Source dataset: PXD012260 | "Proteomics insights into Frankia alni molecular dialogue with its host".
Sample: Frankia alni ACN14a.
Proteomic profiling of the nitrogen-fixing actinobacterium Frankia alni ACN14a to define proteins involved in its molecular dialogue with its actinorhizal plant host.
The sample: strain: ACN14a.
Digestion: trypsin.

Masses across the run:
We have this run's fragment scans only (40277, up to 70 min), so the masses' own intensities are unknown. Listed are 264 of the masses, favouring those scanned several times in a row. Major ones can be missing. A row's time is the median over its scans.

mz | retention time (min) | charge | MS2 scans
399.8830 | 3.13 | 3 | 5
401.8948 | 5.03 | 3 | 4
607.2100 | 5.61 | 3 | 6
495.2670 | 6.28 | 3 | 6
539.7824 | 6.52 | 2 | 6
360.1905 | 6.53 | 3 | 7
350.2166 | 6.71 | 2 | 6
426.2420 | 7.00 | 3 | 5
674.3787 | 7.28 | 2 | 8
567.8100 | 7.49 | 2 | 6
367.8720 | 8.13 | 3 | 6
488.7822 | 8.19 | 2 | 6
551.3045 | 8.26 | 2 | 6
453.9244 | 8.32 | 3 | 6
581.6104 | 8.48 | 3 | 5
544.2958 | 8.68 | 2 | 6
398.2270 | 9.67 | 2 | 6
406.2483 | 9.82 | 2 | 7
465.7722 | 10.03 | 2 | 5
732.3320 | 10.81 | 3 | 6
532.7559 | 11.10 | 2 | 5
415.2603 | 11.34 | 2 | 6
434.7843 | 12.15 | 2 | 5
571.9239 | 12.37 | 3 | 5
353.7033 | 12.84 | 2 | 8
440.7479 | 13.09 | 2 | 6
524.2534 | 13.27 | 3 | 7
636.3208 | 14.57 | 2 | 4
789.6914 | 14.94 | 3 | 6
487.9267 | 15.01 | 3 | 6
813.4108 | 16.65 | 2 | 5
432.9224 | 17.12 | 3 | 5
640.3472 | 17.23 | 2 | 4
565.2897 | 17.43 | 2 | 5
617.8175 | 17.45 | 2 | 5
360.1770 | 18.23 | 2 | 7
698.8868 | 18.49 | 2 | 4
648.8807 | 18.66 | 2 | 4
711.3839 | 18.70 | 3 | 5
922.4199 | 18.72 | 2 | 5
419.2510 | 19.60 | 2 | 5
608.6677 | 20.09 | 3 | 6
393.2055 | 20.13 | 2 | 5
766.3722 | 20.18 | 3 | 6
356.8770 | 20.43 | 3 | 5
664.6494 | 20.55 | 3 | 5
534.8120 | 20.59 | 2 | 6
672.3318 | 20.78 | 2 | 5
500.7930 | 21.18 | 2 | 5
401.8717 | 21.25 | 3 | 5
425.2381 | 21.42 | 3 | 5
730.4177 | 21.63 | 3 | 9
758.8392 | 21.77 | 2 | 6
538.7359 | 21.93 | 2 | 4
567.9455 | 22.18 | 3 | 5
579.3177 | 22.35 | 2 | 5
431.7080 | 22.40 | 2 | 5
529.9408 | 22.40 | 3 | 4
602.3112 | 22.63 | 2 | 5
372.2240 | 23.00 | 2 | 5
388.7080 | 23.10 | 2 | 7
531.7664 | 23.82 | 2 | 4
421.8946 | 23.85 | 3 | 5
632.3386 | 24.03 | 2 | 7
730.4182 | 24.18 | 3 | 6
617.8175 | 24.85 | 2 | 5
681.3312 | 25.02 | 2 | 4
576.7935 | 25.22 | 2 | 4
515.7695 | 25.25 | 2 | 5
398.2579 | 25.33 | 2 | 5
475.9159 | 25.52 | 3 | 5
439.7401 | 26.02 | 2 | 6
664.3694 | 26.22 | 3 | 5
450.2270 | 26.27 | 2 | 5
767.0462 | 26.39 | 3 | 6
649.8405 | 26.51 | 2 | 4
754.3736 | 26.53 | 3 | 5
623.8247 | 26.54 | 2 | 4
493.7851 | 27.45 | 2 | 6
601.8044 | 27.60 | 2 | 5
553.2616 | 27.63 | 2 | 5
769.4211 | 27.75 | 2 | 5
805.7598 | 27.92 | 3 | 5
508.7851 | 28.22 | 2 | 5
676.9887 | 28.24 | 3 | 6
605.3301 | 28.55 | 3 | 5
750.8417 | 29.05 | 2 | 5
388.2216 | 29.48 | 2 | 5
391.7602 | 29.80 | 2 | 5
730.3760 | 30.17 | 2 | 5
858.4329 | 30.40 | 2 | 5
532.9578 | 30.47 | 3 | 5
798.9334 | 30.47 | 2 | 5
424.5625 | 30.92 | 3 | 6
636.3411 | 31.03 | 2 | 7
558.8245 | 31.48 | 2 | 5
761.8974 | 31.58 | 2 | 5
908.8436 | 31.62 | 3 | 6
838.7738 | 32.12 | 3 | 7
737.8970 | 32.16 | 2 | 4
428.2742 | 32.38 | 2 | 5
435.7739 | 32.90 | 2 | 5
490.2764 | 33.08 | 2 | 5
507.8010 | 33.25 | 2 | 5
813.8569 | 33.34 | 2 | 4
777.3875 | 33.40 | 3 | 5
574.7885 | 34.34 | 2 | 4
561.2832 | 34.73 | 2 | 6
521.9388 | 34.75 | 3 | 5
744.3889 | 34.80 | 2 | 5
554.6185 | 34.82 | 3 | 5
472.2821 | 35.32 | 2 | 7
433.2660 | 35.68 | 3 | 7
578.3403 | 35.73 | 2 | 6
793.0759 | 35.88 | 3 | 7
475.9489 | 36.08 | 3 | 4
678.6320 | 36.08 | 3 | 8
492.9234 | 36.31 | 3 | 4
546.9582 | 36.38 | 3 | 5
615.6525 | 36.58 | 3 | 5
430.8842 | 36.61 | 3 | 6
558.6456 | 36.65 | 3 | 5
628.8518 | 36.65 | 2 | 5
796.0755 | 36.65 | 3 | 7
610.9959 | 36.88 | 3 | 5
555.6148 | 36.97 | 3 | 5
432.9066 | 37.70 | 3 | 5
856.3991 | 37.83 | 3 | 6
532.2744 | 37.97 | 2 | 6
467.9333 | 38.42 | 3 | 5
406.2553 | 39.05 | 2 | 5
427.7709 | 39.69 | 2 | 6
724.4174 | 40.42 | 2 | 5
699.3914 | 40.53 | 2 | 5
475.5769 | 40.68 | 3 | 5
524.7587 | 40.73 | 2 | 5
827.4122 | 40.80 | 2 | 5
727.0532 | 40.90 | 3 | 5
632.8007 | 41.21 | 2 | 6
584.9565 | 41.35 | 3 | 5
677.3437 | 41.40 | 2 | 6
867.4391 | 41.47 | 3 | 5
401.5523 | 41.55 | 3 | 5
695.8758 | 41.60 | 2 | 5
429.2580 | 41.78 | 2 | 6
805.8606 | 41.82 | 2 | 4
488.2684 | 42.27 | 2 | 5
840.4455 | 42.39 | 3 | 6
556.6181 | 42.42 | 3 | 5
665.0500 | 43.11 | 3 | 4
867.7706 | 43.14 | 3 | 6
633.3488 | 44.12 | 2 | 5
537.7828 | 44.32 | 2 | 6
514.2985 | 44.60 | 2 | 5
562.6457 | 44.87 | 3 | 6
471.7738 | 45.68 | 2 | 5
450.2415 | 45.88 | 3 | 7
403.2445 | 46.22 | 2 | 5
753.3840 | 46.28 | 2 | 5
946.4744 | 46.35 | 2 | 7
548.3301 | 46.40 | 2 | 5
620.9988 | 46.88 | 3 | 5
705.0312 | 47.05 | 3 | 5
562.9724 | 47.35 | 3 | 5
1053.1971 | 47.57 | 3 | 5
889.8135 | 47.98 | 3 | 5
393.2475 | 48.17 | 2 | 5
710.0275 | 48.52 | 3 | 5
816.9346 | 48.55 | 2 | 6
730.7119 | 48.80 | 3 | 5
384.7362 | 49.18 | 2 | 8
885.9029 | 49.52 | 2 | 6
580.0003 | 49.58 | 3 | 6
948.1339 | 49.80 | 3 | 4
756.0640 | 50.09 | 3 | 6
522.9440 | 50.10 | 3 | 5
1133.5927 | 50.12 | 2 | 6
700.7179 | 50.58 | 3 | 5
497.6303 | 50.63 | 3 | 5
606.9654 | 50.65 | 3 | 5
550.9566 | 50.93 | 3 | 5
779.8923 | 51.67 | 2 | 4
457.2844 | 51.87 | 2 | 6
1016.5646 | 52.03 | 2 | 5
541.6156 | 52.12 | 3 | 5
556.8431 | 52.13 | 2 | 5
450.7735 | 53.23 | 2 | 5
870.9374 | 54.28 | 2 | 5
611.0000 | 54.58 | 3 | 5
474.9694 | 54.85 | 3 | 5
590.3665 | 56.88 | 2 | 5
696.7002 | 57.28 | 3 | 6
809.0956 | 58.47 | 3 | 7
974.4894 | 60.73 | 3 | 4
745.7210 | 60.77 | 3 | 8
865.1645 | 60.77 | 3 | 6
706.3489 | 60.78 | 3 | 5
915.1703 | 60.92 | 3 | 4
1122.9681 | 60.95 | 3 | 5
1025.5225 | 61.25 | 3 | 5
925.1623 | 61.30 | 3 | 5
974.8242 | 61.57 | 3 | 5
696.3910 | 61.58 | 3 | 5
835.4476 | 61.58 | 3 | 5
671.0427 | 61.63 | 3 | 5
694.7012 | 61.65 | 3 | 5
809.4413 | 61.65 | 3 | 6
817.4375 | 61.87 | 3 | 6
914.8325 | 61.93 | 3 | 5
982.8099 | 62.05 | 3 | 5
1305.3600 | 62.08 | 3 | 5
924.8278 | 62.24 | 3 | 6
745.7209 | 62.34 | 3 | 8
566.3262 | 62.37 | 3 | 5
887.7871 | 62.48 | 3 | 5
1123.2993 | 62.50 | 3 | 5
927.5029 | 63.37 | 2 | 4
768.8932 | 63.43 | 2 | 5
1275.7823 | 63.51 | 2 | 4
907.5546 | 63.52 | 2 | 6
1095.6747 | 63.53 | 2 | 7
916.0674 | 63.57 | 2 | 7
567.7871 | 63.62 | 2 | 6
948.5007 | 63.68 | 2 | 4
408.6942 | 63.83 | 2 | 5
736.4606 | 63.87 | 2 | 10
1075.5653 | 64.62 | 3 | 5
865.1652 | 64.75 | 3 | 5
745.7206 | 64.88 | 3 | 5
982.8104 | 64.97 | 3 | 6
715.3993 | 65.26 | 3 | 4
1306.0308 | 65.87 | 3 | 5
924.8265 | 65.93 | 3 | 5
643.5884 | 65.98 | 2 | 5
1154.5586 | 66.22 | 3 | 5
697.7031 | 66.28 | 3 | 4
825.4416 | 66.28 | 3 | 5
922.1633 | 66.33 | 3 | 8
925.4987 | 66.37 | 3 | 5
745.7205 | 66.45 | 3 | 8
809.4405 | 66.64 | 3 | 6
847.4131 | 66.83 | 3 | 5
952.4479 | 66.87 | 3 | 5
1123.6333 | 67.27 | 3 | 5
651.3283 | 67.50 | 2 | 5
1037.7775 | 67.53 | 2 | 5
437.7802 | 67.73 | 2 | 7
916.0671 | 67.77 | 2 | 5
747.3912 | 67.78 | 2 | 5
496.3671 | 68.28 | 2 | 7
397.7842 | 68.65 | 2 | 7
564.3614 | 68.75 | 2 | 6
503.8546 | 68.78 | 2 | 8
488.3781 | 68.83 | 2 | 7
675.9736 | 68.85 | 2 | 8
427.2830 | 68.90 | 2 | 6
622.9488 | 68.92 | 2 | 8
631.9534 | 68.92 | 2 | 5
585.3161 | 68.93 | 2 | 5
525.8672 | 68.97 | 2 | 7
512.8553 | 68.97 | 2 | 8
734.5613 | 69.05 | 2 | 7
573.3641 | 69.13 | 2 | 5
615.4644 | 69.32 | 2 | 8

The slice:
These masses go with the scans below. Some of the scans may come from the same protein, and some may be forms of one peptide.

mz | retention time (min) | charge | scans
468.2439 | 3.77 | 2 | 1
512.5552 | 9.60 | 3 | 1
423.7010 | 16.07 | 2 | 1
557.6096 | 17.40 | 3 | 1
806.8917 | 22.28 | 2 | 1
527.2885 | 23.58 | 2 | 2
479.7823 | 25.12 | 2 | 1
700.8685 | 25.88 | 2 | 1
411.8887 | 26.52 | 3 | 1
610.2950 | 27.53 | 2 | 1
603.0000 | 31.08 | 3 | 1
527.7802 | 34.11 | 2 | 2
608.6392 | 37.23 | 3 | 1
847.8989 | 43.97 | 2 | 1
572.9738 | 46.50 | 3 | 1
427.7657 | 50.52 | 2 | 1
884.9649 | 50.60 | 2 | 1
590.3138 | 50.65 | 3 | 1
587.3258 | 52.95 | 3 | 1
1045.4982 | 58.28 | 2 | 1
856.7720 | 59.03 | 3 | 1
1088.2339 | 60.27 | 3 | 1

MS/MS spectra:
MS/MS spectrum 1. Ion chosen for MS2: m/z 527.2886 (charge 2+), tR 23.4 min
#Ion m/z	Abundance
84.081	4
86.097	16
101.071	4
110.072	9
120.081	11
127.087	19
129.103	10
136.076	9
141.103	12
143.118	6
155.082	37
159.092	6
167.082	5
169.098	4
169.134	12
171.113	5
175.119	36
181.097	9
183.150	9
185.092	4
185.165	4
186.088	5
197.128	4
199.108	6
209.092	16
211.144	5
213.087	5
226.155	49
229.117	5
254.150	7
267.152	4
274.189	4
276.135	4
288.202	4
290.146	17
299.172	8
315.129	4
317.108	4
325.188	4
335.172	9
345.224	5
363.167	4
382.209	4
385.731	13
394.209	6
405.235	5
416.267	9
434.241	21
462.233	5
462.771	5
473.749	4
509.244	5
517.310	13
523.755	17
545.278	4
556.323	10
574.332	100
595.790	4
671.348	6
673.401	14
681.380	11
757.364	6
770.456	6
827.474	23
Putative peptide: EPGPVGTAAVR (confidence 0.99)
From: Zinc protease (FRAAL6042, Q0RD08)
Matched peaks: y6 (574.332), y1 (175.119), y9 (827.474), b2-18 (209.092), y7 (673.401), y5 (517.310), y8^2 (385.731), y6-18 (556.323), y4 (416.267), internal GPV (254.150), y8 (770.456), a2 (199.108), y3 (345.224), y9-18^2 (405.235), b5-18 (462.233), y10^2 (462.771), y2 (274.189), b4-18 (363.167)

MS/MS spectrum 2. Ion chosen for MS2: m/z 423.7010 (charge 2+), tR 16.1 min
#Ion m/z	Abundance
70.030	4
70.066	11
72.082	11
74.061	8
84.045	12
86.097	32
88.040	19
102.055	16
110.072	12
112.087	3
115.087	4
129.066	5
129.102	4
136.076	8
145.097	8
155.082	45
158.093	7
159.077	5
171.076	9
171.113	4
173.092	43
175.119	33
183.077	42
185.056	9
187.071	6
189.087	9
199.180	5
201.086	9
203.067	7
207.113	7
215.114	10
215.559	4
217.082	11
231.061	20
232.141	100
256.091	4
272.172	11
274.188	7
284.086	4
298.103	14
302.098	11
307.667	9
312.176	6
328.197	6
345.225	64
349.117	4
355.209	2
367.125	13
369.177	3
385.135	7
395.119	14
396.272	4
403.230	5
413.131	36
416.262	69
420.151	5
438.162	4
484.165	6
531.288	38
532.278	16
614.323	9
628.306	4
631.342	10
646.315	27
Putative peptide: EADDALGR (confidence 0.99)
From: Zinc protease (FRAAL6042, Q0RD08)
Matched peaks: y2 (232.141), y4 (416.262), y3 (345.225), a2 (173.092), b2-18 (183.077), y5 (531.288), b4-18 (413.131), y1 (175.119), immonium L/I (86.097), y6 (646.315), internal DD (231.061), immonium D (88.040), a1 (102.055), b3-18 (298.103), immonium E-18 (84.045), internal ADD (302.098), y2-17 (215.114), b2 (201.086), internal DD-28 (203.067), y1-17 (158.093), y3-17 (328.197), internal AD (187.071), b5-18 (484.165), internal AD-28 (159.077), internal LG (171.113), y6-18 (628.306), immonium R-17 (112.087)

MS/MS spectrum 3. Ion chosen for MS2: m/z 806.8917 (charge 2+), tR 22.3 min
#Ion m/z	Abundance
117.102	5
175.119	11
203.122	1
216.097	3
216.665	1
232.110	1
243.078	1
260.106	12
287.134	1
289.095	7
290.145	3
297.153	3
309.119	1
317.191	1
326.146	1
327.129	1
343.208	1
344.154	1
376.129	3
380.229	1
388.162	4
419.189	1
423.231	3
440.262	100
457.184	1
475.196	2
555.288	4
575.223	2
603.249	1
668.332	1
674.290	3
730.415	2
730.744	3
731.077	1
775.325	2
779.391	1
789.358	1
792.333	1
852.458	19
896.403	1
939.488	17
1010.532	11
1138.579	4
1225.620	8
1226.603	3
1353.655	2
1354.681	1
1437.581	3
Putative peptide: VC(cam)QSQASPTVDPPAR (confidence 0.99)
From: GTP pyrophosphokinase ( ATP:GTP 3'-pyrophosphotransferase ppGpp synthetase I (P)ppGpp synthetase) (relA2, Q0RNT9)
Matched peaks: y4 (440.262), y8 (852.458), y9 (939.488), b2 (260.106), y1 (175.119), y10 (1010.532), y12 (1225.620), internal C(cam)Q (289.095), b3 (388.162), y11 (1138.579), y5 (555.288), y4-17 (423.231), internal C(cam)QS (376.129), internal QS (216.097), b6 (674.290), y13 (1353.655), b4 (475.196), b4-18 (457.184), a2 (232.110), internal SQA (287.134), internal QSQ-18 (326.146), y13-18^2 (668.332), y3 (343.208), b5 (603.249), internal QSQ (344.154)

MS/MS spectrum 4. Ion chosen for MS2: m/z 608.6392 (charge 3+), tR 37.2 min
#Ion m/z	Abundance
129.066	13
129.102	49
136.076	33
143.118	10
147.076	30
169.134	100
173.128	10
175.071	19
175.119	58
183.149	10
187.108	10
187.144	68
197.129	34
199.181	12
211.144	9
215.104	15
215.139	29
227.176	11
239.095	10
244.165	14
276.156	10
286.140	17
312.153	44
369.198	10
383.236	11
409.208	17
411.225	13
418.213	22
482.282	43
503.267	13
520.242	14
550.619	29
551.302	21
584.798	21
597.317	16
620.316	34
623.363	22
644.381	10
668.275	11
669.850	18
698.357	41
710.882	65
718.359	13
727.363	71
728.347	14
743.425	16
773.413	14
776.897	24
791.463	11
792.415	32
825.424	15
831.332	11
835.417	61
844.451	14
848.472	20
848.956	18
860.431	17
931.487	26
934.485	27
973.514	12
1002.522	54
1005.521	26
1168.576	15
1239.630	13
Putative peptide: SSPVDVAYAVHTDIGHR (confidence 0.99)
From: GTP pyrophosphokinase ( ATP:GTP 3'-pyrophosphotransferase ppGpp synthetase I (P)ppGpp synthetase) (relA2, Q0RNT9)
Matched peaks: internal PV-28 (169.134), y13^2 (727.363), y7 (835.417), y1 (175.119), y4 (482.282), y6 (698.357), internal PV (197.129), y11^2 (620.316), immonium Y (136.076), a2 (147.076), y15^3 (550.619), y8 (934.485), y9 (1005.521), y14^2 (776.897), y7^2 (418.213), y10^2 (584.798), b2 (175.071), y12^2 (669.850), y16-17^2 (860.431), internal DVA (286.140), y7-18^2 (409.208), y5 (597.317), y10 (1168.576), y15^2 (825.424), internal VD (215.104), y13-18^2 (718.359), internal PVDV (411.225), y11 (1239.630), y9^2 (503.267), y3 (369.198), internal VD-28 (187.108)

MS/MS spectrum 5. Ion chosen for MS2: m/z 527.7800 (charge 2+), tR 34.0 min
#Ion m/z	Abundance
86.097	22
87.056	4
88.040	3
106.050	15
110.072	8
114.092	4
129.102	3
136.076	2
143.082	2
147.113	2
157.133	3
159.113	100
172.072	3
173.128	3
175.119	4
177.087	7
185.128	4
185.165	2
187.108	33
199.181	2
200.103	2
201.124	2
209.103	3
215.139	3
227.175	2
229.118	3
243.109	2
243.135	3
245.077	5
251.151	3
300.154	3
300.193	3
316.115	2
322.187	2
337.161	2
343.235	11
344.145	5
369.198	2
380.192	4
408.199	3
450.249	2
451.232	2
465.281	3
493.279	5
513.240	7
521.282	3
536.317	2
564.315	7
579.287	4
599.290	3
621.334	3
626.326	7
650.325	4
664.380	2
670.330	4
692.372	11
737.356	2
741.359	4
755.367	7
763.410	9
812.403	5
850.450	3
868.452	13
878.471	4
Putative peptide: SVLELHAGAAS (confidence 0.99)
From: Zinc protease (FRAAL6042, Q0RD08)
Matched peaks: a2 (159.113), b2 (187.108), immonium L/I (86.097), y1 (106.050), y9 (868.452), immonium H (110.072), y6 (513.240), y2 (177.087), y7 (626.326), y8 (755.367), internal LELH (493.279), internal ELH (380.192), b9 (878.471), internal LE (243.135), internal LE-28 (215.139), internal HA (209.103), y1-18 (88.040), b3 (300.193), internal LH (251.151), y9-18 (850.450), internal ELHA (451.232), internal HAGA (337.161), internal LHA (322.187), internal AGA (200.103), y8-18 (737.356), internal AA (143.082)

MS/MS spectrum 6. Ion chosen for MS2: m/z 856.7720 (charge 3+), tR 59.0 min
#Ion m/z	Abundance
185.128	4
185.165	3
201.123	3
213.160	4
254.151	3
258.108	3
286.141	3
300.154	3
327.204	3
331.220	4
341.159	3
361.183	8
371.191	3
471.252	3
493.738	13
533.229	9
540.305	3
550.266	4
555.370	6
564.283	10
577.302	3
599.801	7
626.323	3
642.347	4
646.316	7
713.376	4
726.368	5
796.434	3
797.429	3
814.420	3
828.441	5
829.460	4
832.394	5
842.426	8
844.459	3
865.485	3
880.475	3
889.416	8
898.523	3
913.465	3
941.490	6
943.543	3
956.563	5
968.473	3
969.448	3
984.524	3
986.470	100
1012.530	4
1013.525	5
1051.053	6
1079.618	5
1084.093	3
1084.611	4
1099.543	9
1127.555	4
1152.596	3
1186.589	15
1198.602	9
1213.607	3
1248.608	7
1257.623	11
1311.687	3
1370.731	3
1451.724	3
Putative peptide: PTKLDSAEVADALASLPGWLGDADR (confidence 0.99)
From: Putative pterin-4-alpha-carbinolamine dehydratase (FRAAL6136, Q0RCR5)
Matched peaks: y9 (986.470), y11 (1186.589), y9^2 (493.738), y12 (1257.623), b11^2 (564.283), b12 (1198.602), y10 (1099.543), y5 (533.229), b8 (842.426), y3 (361.183), y8 (889.416), b12^2 (599.801), y6 (646.316), b9 (941.490), y7 (832.394), b15-18^2 (726.368), b6 (642.347), b11 (1127.555), internal AL (185.128), b10 (1012.530), b7 (713.376), b15-18 (1451.724), b3 (327.204), internal AEV (300.154), internal SL (201.123), internal AEVA (371.191), y9-17 (969.448), internal VAD (286.141), y9-18 (968.473), internal PGW (341.159), b9^2 (471.252), b13 (1311.687), internal ADA (258.108)

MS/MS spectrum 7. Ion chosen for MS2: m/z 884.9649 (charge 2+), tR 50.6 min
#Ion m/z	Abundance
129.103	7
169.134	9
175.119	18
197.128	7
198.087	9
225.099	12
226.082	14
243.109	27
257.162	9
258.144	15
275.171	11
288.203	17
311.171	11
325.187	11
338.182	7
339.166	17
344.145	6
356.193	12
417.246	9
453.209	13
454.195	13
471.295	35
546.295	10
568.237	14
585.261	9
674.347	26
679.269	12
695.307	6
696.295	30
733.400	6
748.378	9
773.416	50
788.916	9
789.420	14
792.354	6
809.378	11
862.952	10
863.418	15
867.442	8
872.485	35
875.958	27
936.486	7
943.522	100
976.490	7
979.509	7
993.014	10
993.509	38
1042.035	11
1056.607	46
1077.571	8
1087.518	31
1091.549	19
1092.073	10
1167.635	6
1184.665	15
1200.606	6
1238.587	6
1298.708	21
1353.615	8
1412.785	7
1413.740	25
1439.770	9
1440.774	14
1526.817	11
Putative peptide: QNLDNQIAVVQEEIR (confidence 0.99)
From: Zinc protease (FRAAL6042, Q0RD08)
Matched peaks: y8 (943.522), y6 (773.416), y9 (1056.607), y7 (872.485), b6-17 (696.295), precursor-18^2 (875.958), b2 (243.109), y5 (674.347), y12 (1413.740), y11 (1298.708), y1 (175.119), y2 (288.203), b3-17 (339.166), y10 (1184.665), b2-17 (226.082), b5-17 (568.237), b4-18 (453.209), b4-17 (454.195), b2-18 (225.099), b3 (356.193), b7-17 (809.378), y13 (1526.817), y3 (417.246), b5 (585.261), b10-18 (1077.571), b3-18 (338.182), b6-18 (695.307), y10-17 (1167.635)
Likely interfering peptide: STTGADFDLDASAIAC(cam)R, 2+, precursor 885.90. Ions: y7 (748.378), y9 (976.490), y11 (1238.587), y12 (1353.615)

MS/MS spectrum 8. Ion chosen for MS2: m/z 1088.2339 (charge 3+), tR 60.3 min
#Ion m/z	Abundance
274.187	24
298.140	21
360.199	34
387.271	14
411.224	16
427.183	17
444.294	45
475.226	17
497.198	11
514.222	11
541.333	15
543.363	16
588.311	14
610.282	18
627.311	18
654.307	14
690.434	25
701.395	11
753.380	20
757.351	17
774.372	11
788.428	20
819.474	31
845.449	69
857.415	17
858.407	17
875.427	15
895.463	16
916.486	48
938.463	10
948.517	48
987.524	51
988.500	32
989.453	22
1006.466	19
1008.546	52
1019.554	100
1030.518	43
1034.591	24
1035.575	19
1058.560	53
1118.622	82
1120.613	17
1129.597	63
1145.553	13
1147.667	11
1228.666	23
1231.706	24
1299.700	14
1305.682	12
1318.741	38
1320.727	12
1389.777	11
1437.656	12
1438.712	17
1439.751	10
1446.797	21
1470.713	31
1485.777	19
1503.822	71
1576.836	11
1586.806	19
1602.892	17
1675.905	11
Putative peptide: GRPELVNELPAELSAVTGEAVAAAAGSLLDQGR with an M+1 precursor (confidence 0.90)
From: Zinc protease (FRAAL6042, Q0RD08)
Matched peaks: y8 (845.449), y12 (1129.597), y11 (1058.560), b9 (1008.546), y10 (987.524), y9 (916.486), y3 (360.199), y13 (1228.666), internal PAE (298.140), y7 (788.428), y16 (1485.777), y17 (1586.806), y4 (475.226), b8 (895.463), internal ELPA (411.224), y14 (1299.700), y5 (588.311), b12 (1305.682), b16 (1675.905), y6 (701.395), b15 (1576.836)

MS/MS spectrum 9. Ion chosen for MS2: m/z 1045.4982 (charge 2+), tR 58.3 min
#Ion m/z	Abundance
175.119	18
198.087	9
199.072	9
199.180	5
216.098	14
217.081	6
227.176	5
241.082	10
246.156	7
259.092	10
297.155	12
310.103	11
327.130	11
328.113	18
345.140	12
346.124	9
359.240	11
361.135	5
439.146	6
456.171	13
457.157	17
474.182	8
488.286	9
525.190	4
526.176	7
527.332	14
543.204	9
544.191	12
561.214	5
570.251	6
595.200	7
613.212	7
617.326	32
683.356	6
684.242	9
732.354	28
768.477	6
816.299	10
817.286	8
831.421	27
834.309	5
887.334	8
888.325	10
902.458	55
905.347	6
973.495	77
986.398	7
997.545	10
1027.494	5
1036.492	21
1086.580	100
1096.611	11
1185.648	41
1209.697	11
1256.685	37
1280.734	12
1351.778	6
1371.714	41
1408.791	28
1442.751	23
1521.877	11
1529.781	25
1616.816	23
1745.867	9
Putative peptide: QSEESSADAVLAAVDEELAR (confidence 0.99)
From: Zinc protease (FRAAL6042, Q0RD08)
Matched peaks: y10 (1086.580), y9 (973.495), y8 (902.458), y11 (1185.648), y13 (1371.714), y12 (1256.685), y5 (617.326), y6 (732.354), y7 (831.421), y15 (1529.781), y14 (1442.751), y16 (1616.816), precursor-18^2 (1036.492), y1 (175.119), b3-17 (328.113), b4-17 (457.157), b2 (216.098), b4-18 (456.171), b5-17 (544.191), b3 (345.140), b3-18 (327.130), y3 (359.240), internal EE (259.092), b8-18 (816.299), b9-17 (888.325), internal EE-18 (241.082), internal SEE (346.124), b2-18 (198.087), b2-17 (199.072), y4 (488.286), b5-18 (543.204), y17 (1745.867), b8-17 (817.286), b4 (474.182), b9-18 (887.334), y2 (246.156), b10-18 (986.398), internal SE (217.081), b9 (905.347), b5 (561.214), b8 (834.309), internal SSAD (361.135)
Likely interfering peptide: TGDPAQLGAALVNDLQPAALR, 2+, precursor 1046.06. Ions: y5 (527.332), b6 (570.251), y7 (768.477), y9 (997.545), y10 (1096.611), y11 (1209.697), y12 (1280.734), y13 (1351.778), y14 (1408.791), y15 (1521.877)

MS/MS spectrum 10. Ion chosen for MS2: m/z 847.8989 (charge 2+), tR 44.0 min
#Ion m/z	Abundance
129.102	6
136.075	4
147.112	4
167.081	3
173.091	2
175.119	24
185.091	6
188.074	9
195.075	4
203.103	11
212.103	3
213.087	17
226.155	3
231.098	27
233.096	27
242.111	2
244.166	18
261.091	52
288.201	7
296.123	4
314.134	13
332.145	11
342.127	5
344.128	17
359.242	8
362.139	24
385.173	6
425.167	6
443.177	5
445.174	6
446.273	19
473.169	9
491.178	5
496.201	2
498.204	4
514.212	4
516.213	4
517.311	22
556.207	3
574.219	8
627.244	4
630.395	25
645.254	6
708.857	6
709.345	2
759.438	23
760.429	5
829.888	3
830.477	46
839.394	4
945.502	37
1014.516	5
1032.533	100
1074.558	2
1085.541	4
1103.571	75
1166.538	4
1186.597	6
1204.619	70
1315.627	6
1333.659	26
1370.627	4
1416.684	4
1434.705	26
Putative peptide: METETASDAELASALR (confidence 0.99)
From: MarR-family transcriptional regulator (FRAAL0115, Q0RUE5)
Matched peaks: y10 (1032.533), y11 (1103.571), y12 (1204.619), b2 (261.091), y8 (830.477), y9 (945.502), a2 (233.096), internal ET (231.098), y14 (1434.705), y13 (1333.659), y6 (630.395), y1 (175.119), b3 (362.139), y7 (759.438), y5 (517.311), y4 (446.273), b3-18 (344.128), internal ET-18 (213.087), internal TET-18 (314.134), internal TET (332.145), internal ET-28 (203.103), b4-18 (473.169), b5-18 (574.219), y3 (359.242), y2 (288.201), y14-18^2 (708.857), b6-18 (645.254), y12-18 (1186.597), b4 (491.178), y10-18 (1014.516), precursor-17^2 (839.394), internal TA (173.091), y14-17^2 (709.345)

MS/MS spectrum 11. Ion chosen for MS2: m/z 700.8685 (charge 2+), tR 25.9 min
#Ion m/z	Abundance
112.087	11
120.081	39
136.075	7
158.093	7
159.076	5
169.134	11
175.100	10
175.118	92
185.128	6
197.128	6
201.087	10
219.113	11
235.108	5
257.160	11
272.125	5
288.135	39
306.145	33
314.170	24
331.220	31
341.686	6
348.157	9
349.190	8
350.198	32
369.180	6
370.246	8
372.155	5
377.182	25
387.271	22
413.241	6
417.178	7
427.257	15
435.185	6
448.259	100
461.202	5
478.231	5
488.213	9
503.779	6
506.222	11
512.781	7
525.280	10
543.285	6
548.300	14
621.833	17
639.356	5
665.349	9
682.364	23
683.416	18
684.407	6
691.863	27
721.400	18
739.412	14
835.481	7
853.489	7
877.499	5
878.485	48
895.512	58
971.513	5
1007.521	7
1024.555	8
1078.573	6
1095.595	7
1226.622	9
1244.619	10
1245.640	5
Putative peptide: ASFAEPVPAAERR (confidence 0.99)
From: Zinc protease (FRAAL6042, Q0RD08)
Matched peaks: y8^2 (448.259), y1 (175.118), y8 (895.512), y8-17 (878.485), b3-18 (288.135), immonium F (120.081), b3 (306.145), y6^2 (350.198), y2 (331.220), precursor-18^2 (691.863), b4 (377.182), y6-17 (682.364), y11^2 (621.833), y10^2 (548.300), internal FA (219.113), b5 (506.222), immonium R-17 (112.087), internal PV-28 (169.134), internal AE (201.087), internal PAAER (525.280), internal FAE (348.157), b5-18 (488.213), y12^2 (665.349), b12 (1226.622), y9 (1024.555), a4 (349.190), y9-17 (1007.521), y9^2 (512.781), y10 (1095.595), y1-17 (158.093), internal SFAE (435.185), internal PV (197.128), y9-18^2 (503.779), y6-17^2 (341.686), internal PAAE (369.180), y10-17 (1078.573), b2 (159.076), internal SF (235.108), internal AAE (272.125), a5 (478.231), y8-18 (877.499)

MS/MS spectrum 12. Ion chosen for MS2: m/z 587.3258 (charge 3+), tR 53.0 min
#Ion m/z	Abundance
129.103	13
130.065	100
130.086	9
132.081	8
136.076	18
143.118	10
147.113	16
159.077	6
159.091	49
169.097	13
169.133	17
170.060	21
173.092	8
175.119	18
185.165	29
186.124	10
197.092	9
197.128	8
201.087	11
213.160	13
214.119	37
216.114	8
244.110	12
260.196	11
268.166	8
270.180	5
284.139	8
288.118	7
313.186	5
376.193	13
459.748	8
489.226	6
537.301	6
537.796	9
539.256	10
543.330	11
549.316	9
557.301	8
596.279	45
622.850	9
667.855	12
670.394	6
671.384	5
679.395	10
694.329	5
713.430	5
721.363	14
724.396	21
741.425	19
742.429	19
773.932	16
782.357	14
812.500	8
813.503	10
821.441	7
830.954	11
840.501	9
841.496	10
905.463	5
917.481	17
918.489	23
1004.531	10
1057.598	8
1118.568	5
Putative peptide: VNVLNRPYGGFPWIK (confidence 0.99)
From: Zinc protease (FRAAL6042, Q0RD08)
Matched peaks: immonium W (159.091), b2 (214.119), y12^2 (724.396), immonium Y (136.076), y13^2 (773.932), y1 (147.113), y1-18 (129.103), y11^2 (667.855), y4 (543.330), y14^2 (830.954), y2 (260.196), b6-17 (679.395), a2 (186.124), b2-17 (197.092), y1-17 (130.086), b3 (313.186)

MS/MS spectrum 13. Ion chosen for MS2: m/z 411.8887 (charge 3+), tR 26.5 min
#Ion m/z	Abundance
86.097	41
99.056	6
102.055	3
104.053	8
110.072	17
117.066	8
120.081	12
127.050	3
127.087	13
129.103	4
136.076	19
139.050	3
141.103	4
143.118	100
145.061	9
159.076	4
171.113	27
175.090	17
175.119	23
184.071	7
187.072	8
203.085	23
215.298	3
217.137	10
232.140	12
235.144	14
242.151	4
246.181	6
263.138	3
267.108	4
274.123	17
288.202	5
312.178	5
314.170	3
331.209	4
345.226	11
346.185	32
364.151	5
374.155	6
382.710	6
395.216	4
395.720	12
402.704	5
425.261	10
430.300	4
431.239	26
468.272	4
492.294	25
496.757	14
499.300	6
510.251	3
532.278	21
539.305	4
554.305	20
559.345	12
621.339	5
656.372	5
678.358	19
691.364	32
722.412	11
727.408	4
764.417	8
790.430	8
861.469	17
Putative peptide: GLAMAVHELHR (confidence 0.99)
From: Zinc protease (FRAAL6042, Q0RD08)
Matched peaks: a2 (143.118), immonium L/I (86.097), y5 (691.364), y5^2 (346.185), b2 (171.113), y7^2 (431.239), y1 (175.119), internal AM (203.085), y9^2 (532.278), y4 (554.305), internal AM-28 (175.090), internal AMA (274.123), y7 (861.469), immonium H (110.072), y8^2 (496.757), y6^2 (395.720), y3 (425.261), y6 (790.430), immonium M (104.053), y2 (312.178), b3 (242.151), internal HE (267.108), immonium E (102.055)
Likely interfering peptide: GSGEFLGR, 2+, precursor 411.71. Ions: b2 (145.061), y2 (232.140), y3 (345.226), y4 (492.294), y5 (621.339), y6 (678.358)

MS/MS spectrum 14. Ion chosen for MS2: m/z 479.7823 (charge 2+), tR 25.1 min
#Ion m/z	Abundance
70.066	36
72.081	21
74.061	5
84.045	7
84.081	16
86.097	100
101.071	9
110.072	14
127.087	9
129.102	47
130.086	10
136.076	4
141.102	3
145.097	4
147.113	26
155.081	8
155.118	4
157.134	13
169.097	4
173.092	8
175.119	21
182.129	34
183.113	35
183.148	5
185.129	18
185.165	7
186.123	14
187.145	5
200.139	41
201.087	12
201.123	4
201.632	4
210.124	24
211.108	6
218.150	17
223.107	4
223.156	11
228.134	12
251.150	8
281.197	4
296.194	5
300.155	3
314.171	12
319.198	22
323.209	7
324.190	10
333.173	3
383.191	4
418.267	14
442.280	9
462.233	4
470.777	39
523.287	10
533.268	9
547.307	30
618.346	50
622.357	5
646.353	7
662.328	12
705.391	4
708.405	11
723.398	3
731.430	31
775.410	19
Putative peptide: QVIAEVTAK (confidence 0.99)
From: MarR-family transcriptional regulator (FRAAL0115, Q0RUE5)
Matched peaks: immonium L/I (86.097), y6 (618.346), y1-18 (129.102), a2 (200.139), precursor-18^2 (470.777), y7 (731.430), y5 (547.307), y1 (147.113), b2-18 (210.124), y3 (319.198), immonium V (72.081), internal IA (185.129), y2 (218.150), immonium K-17 (84.081), y4 (418.267), internal IA-28 (157.134), b2 (228.134), internal AE (201.087), internal IAE (314.171), y1-17 (130.086), b3-17 (324.190), b5-18 (523.287), a1 (101.071), internal TA-18 (155.081), internal TA (173.092), b3-18 (323.209), immonium E-18 (84.045), b2-17 (211.108), b6-18 (622.357), immonium T (74.061), internal TA-28 (145.097), y2-17 (201.123), internal AEV (300.155), b7-18 (723.398)

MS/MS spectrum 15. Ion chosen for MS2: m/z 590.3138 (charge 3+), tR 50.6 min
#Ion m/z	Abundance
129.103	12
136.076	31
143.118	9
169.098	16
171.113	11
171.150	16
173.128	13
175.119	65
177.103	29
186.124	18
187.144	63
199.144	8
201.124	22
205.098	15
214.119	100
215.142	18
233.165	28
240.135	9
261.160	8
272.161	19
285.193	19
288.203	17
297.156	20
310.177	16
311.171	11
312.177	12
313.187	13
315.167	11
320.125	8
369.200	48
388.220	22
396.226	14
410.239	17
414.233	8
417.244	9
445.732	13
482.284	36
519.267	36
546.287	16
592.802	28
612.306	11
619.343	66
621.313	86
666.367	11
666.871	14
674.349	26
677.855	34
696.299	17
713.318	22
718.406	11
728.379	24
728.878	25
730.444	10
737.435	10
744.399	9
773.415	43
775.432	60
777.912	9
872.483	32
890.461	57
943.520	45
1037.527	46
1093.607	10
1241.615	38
Same neutral mass as scan 7, at another charge and at about the same time. Shared peaks include that scan's y1, y2, y3, y5, y6, y7 and y8.
Putative peptide: QNLDNQIAVVQEEIR (confidence 0.99)
From: Zinc protease (FRAAL6042, Q0RD08)
Matched peaks: y1 (175.119), y8 (943.520), y6 (773.415), y7 (872.483), y5 (674.349), b6 (713.318), b6-17 (696.299), y2 (288.203), y4 (546.287), y3 (417.244)
Likely interfering peptide: GGVVTIGFFDGVHLGHR, 3+, precursor 589.98. Ions: b3 (214.119), y2 (312.177), b4 (313.187), y3 (369.200), b5 (414.233), y4 (482.284), y5 (619.343), y6 (718.406), y7 (775.432), y8 (890.461), y9 (1037.527), y11 (1241.615)

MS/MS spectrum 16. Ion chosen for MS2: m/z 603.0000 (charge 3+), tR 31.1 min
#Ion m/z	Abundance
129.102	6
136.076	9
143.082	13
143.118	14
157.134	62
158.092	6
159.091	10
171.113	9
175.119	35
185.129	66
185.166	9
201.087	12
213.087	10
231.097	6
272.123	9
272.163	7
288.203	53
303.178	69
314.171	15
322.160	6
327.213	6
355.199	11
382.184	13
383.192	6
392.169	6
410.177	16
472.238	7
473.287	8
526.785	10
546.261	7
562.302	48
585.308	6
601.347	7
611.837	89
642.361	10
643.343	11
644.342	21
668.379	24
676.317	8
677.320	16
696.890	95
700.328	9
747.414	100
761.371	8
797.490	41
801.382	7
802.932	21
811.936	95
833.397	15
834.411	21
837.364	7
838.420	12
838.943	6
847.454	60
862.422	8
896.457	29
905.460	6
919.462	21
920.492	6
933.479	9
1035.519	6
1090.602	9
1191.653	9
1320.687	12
Putative peptide: LAETGIVARPVGPGADGAR (confidence 0.99)
From: GTP pyrophosphokinase ( ATP:GTP 3'-pyrophosphotransferase ppGpp synthetase I (P)ppGpp synthetase) (relA2, Q0RNT9)
Matched peaks: y16^2 (747.414), y15^2 (696.890), y17^2 (811.936), y13^2 (611.837), y3 (303.178), b2 (185.129), a2 (157.134), y18^2 (847.454), y12^2 (562.302), y1 (175.119), y10 (896.457), y14^2 (668.379), y17-18^2 (802.932), b3 (314.171), internal GI-28 (143.118), internal AE (201.087), y11^2 (526.785), internal ET-18 (213.087), internal GI (171.113), b5 (472.238), y6 (546.261), internal TGI (272.163), y18-17^2 (838.943), internal VAR (327.213), y1-17 (158.092), y7^2 (322.160), internal ET (231.097)

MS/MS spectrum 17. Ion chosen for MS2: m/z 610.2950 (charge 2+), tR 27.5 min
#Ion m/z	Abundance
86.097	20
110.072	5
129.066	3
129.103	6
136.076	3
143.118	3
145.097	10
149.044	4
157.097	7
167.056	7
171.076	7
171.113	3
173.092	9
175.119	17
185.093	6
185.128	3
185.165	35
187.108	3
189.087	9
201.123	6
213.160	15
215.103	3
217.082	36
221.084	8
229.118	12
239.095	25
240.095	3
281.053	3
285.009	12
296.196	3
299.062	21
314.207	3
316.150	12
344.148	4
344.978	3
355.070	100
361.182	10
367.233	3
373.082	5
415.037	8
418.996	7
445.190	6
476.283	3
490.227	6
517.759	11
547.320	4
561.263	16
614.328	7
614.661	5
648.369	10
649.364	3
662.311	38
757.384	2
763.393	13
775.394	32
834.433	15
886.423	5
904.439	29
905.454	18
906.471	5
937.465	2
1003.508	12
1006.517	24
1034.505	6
Putative peptide: TDVELTAEGER (confidence 0.99)
From: Phosphoglycerate mutase family protein (FRAAL1530, Q0RQI8)
Matched peaks: y6 (662.311), b2 (217.082), y7 (775.394), y8 (904.439), immonium L/I (86.097), y1 (175.119), y5 (561.263), b3 (316.150), y9 (1003.508), y3 (361.182), a2 (189.087), y4 (490.227), b4 (445.190), y8-18 (886.423), internal DVE (344.148), y7-18 (757.384)
Likely interfering peptide: LVTAADTATVTR, 2+, precursor 609.84. Ions: b2 (213.160), b3 (314.207), y4 (476.283), y5 (547.320), y6 (648.369), y7 (763.393), y8 (834.433), y10 (1006.517)

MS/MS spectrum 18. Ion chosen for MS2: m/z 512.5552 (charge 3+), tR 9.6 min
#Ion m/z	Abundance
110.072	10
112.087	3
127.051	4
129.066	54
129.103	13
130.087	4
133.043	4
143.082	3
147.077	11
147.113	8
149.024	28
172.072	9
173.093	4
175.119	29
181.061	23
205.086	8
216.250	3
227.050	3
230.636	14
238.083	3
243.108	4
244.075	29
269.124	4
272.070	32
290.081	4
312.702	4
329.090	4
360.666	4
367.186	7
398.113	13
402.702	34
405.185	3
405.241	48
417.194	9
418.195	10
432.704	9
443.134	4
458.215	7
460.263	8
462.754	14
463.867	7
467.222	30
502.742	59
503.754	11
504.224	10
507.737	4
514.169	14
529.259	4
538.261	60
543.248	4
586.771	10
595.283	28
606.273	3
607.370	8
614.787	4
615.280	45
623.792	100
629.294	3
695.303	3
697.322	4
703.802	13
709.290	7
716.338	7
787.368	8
Putative peptide: EC(cam)GNAAEASADRER (confidence 0.99)
From: GTP pyrophosphokinase ( ATP:GTP 3'-pyrophosphotransferase ppGpp synthetase I (P)ppGpp synthetase) (relA2, Q0RNT9)
Matched peaks: y12^2 (623.792), y10^2 (538.261), y9^2 (502.742), y12-17^2 (615.280), y7^2 (402.702), b2-18 (272.070), y8^2 (467.222), y1 (175.119), y11^2 (595.283), y3^2 (230.636), b5-18 (514.169), y13^2 (703.802), y11-17^2 (586.771), internal GN (172.072), y3 (460.263), y7-17 (787.368), y6-17 (716.338), y6^2 (367.186), y8-18^2 (458.215), y12-18^2 (614.787), y10-18^2 (529.259), internal GNA (243.108), b3-18 (329.090), b2 (290.081), b4-18 (443.134), immonium C(cam) (133.043), immonium R-17 (112.087), internal AA (143.082)

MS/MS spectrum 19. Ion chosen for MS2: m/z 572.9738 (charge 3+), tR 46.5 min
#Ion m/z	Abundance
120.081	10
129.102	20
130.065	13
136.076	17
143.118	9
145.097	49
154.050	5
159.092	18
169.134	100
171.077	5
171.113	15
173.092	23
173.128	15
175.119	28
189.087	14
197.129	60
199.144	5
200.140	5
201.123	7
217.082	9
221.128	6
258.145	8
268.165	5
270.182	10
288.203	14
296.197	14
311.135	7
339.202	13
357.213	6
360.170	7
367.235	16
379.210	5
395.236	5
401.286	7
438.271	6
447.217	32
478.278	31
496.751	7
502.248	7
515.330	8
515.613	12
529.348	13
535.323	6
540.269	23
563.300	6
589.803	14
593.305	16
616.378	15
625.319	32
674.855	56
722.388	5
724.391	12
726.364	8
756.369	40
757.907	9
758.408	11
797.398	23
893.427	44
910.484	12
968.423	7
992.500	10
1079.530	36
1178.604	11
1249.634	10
Putative peptide: TAPVVAVSVHYDVGFR (confidence 0.99)
From: Zinc protease (FRAAL6042, Q0RD08)
Matched peaks: internal PV-28 (169.134), internal PV (197.129), y12^2 (674.855), a2 (145.097), y7 (893.427), y6 (756.369), y9 (1079.530), y7^2 (447.217), y11^2 (625.319), y4 (478.278), y1 (175.119), b2 (173.092), y9^2 (540.269), immonium Y (136.076), internal APVV (367.235), y5 (593.305), internal VA (171.113), internal PVV (296.197), y10^2 (589.803), y13^2 (724.391), y14^3 (515.613), y10 (1178.604), y8 (992.500), y11 (1249.634), immonium F (120.081), internal VVA (270.182), internal VA-28 (143.118), internal AVS (258.145), y8^2 (496.751), internal VAVS (357.213), internal VV (199.144), y3 (379.210), internal APV (268.165)
Likely interfering peptide: SEEDYWIAYEMKR, 3+, precursor 573.93. Ions: b2 (217.082), y4 (563.300), y5 (726.364), y6 (797.398), y7 (910.484)

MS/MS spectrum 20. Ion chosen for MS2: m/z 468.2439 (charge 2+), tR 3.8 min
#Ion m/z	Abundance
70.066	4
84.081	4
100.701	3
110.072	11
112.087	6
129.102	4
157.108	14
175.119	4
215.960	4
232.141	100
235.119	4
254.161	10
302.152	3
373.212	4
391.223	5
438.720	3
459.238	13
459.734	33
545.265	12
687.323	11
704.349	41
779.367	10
Putative peptide: RPHPTDGR (confidence 0.99)
From: MarR-family transcriptional regulator (FRAAL0115, Q0RUE5)
Matched peaks: y2 (232.141), b6 (704.349), precursor-17^2 (459.734), y1-18 (157.108), precursor-18^2 (459.238), y5 (545.265), b6-17 (687.323), immonium H (110.072), b2 (254.161), y7 (779.367), immonium R-17 (112.087), b3 (391.223), b3-18 (373.212), internal PH (235.119), y1 (175.119), immonium P (70.066)

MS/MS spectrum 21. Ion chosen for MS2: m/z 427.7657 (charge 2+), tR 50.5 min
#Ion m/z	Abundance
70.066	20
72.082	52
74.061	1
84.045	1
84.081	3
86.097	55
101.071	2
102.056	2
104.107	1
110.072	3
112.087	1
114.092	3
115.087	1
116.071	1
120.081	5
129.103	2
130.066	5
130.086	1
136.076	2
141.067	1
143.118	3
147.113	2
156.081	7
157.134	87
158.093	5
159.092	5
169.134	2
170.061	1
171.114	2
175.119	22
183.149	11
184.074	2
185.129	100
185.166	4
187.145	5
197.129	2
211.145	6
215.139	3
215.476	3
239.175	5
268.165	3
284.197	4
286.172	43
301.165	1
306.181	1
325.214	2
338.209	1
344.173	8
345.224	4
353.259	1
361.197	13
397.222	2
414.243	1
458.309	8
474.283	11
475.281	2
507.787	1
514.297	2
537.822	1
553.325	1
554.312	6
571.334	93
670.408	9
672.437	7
Putative peptide: ALVPIWR (confidence 0.99)
From: Cobalamin-binding protein (FRAAL5172, Q0RFD4)
Matched peaks: b2 (185.129), y4 (571.334), a2 (157.134), immonium L/I (86.097), immonium V (72.082), y4^2 (286.172), y1 (175.119), immonium P (70.066), y2 (361.197), y3 (474.283), internal PI-28 (183.149), y5 (670.408), y2-17 (344.173), internal PI (211.145), y4-17 (554.312), immonium W (159.092), y1-17 (158.093), b3 (284.197), internal VP-28 (169.134), internal PIW (397.222), internal VP (197.129), immonium R-17 (112.087), y4-18 (553.325)

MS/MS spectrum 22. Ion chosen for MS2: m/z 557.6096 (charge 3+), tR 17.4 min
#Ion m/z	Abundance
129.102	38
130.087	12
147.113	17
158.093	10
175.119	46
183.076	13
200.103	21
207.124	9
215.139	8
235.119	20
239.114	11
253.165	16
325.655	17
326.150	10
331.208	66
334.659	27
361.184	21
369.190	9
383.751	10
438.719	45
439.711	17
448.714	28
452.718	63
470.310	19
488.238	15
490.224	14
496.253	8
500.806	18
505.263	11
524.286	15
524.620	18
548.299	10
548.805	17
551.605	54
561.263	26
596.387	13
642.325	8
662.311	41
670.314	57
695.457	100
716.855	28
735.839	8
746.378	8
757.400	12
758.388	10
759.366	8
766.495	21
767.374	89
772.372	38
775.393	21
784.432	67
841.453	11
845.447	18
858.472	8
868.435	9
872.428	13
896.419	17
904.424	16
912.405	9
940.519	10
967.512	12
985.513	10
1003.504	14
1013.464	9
Compared with scan 17, the neutral mass is about 451.23 Da heavier. Shared peaks include that scan's y1, y3, y4, y5, y6, y7 and y9. Shifted by that mass: scan 17's b3 to 767.374 (b7 here), b4 to 896.419 (b8 here).
Putative peptide: HTGRTDVELTAEGER (confidence 0.99)
From: Phosphoglycerate mutase family protein (FRAAL1530, Q0RQI8)
Matched peaks: b7 (767.374), y8^2 (452.718), precursor-18^3 (551.605), y1 (175.119), y6 (662.311), y13^2 (716.855), b8^2 (448.714), b6^2 (334.659), y5 (561.263), y7 (775.393), y3 (361.184), b6-18^2 (325.655), b8-18^2 (439.711), b8 (896.419), y9 (1003.504), y4 (490.224), b9^2 (505.263), b2 (239.114), b6-17^2 (326.150), y1-17 (158.093), b9-18^2 (496.253), internal LT (215.139)
Likely interfering peptide: RPDATEPHAPKPVRV, 3+, precursor 557.31. Ions: b3 (369.190), y4 (470.310), b6 (670.314), y6 (695.457), y7 (766.495), b8 (904.424)

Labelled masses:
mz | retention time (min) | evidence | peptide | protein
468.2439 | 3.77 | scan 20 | RPHPTDGR | MarR-family transcriptional regulator (Q0RUE5)
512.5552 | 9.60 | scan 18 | EC(cam)GNAAEASADRER | relA2
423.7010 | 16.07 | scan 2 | EADDALGR | Zinc protease (Q0RD08)
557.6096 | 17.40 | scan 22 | HTGRTDVELTAEGER | Phosphoglycerate mutase family protein (Q0RQI8)
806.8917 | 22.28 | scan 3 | VC(cam)QSQASPTVDPPAR | relA2
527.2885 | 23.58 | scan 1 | EPGPVGTAAVR | Zinc protease (Q0RD08)
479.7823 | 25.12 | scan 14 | QVIAEVTAK | MarR-family transcriptional regulator (Q0RUE5)
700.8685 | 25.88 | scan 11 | ASFAEPVPAAERR | Zinc protease (Q0RD08)
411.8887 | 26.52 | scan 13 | GLAMAVHELHR | Zinc protease (Q0RD08)
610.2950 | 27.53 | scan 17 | TDVELTAEGER | Phosphoglycerate mutase family protein (Q0RQI8)
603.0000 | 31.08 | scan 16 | LAETGIVARPVGPGADGAR | relA2
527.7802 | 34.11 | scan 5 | SVLELHAGAAS | Zinc protease (Q0RD08)
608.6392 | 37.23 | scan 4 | SSPVDVAYAVHTDIGHR | relA2
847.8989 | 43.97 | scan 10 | METETASDAELASALR | MarR-family transcriptional regulator (Q0RUE5)
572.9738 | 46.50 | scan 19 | TAPVVAVSVHYDVGFR | Zinc protease (Q0RD08)
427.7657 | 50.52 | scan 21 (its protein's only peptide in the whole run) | ALVPIWR | Cobalamin-binding protein (Q0RFD4) (rests on one peptide)
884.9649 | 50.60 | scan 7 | QNLDNQIAVVQEEIR | Zinc protease (Q0RD08)
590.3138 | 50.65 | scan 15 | QNLDNQIAVVQEEIR | Zinc protease (Q0RD08)
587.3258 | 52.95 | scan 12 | VNVLNRPYGGFPWIK | Zinc protease (Q0RD08)
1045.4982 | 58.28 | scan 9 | QSEESSADAVLAAVDEELAR | Zinc protease (Q0RD08)
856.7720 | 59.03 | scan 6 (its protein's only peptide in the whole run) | PTKLDSAEVADALASLPGWLGDADR | Putative pterin-4-alpha-carbinolamine dehydratase (Q0RCR5) (rests on one peptide)
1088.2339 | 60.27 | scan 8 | GRPELVNELPAELSAVTGEAVAAAAGSLLDQGR with an M+1 precursor | Zinc protease (Q0RD08)

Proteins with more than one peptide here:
- Scans 1, 2, 5, 7, 8, 9, 11, 12, 13, 15 and 19: 10 peptides of Zinc protease (FRAAL6042, Q0RD08). These scans cover residues 9-19, 47-62, 141-170, 246-258, 344-363 and 388-450 of its 450 residues.
- Scans 3, 4, 16 and 18: 4 peptides of GTP pyrophosphokinase ( ATP:GTP 3'-pyrophosphotransferase ppGpp synthetase I (P)ppGpp synthetase) (relA2, Q0RNT9). These scans cover residues 392-410, 462-478, 643-656 and 745-759 of its 762 residues.
- Scans 10, 14 and 20: 3 peptides of MarR-family transcriptional regulator (FRAAL0115, Q0RUE5). These scans cover residues 62-77 and 144-160 of its 204 residues.
- Scans 17 and 22: 2 peptides of Phosphoglycerate mutase family protein (FRAAL1530, Q0RQI8). These scans cover residues 26-40 of its 200 residues.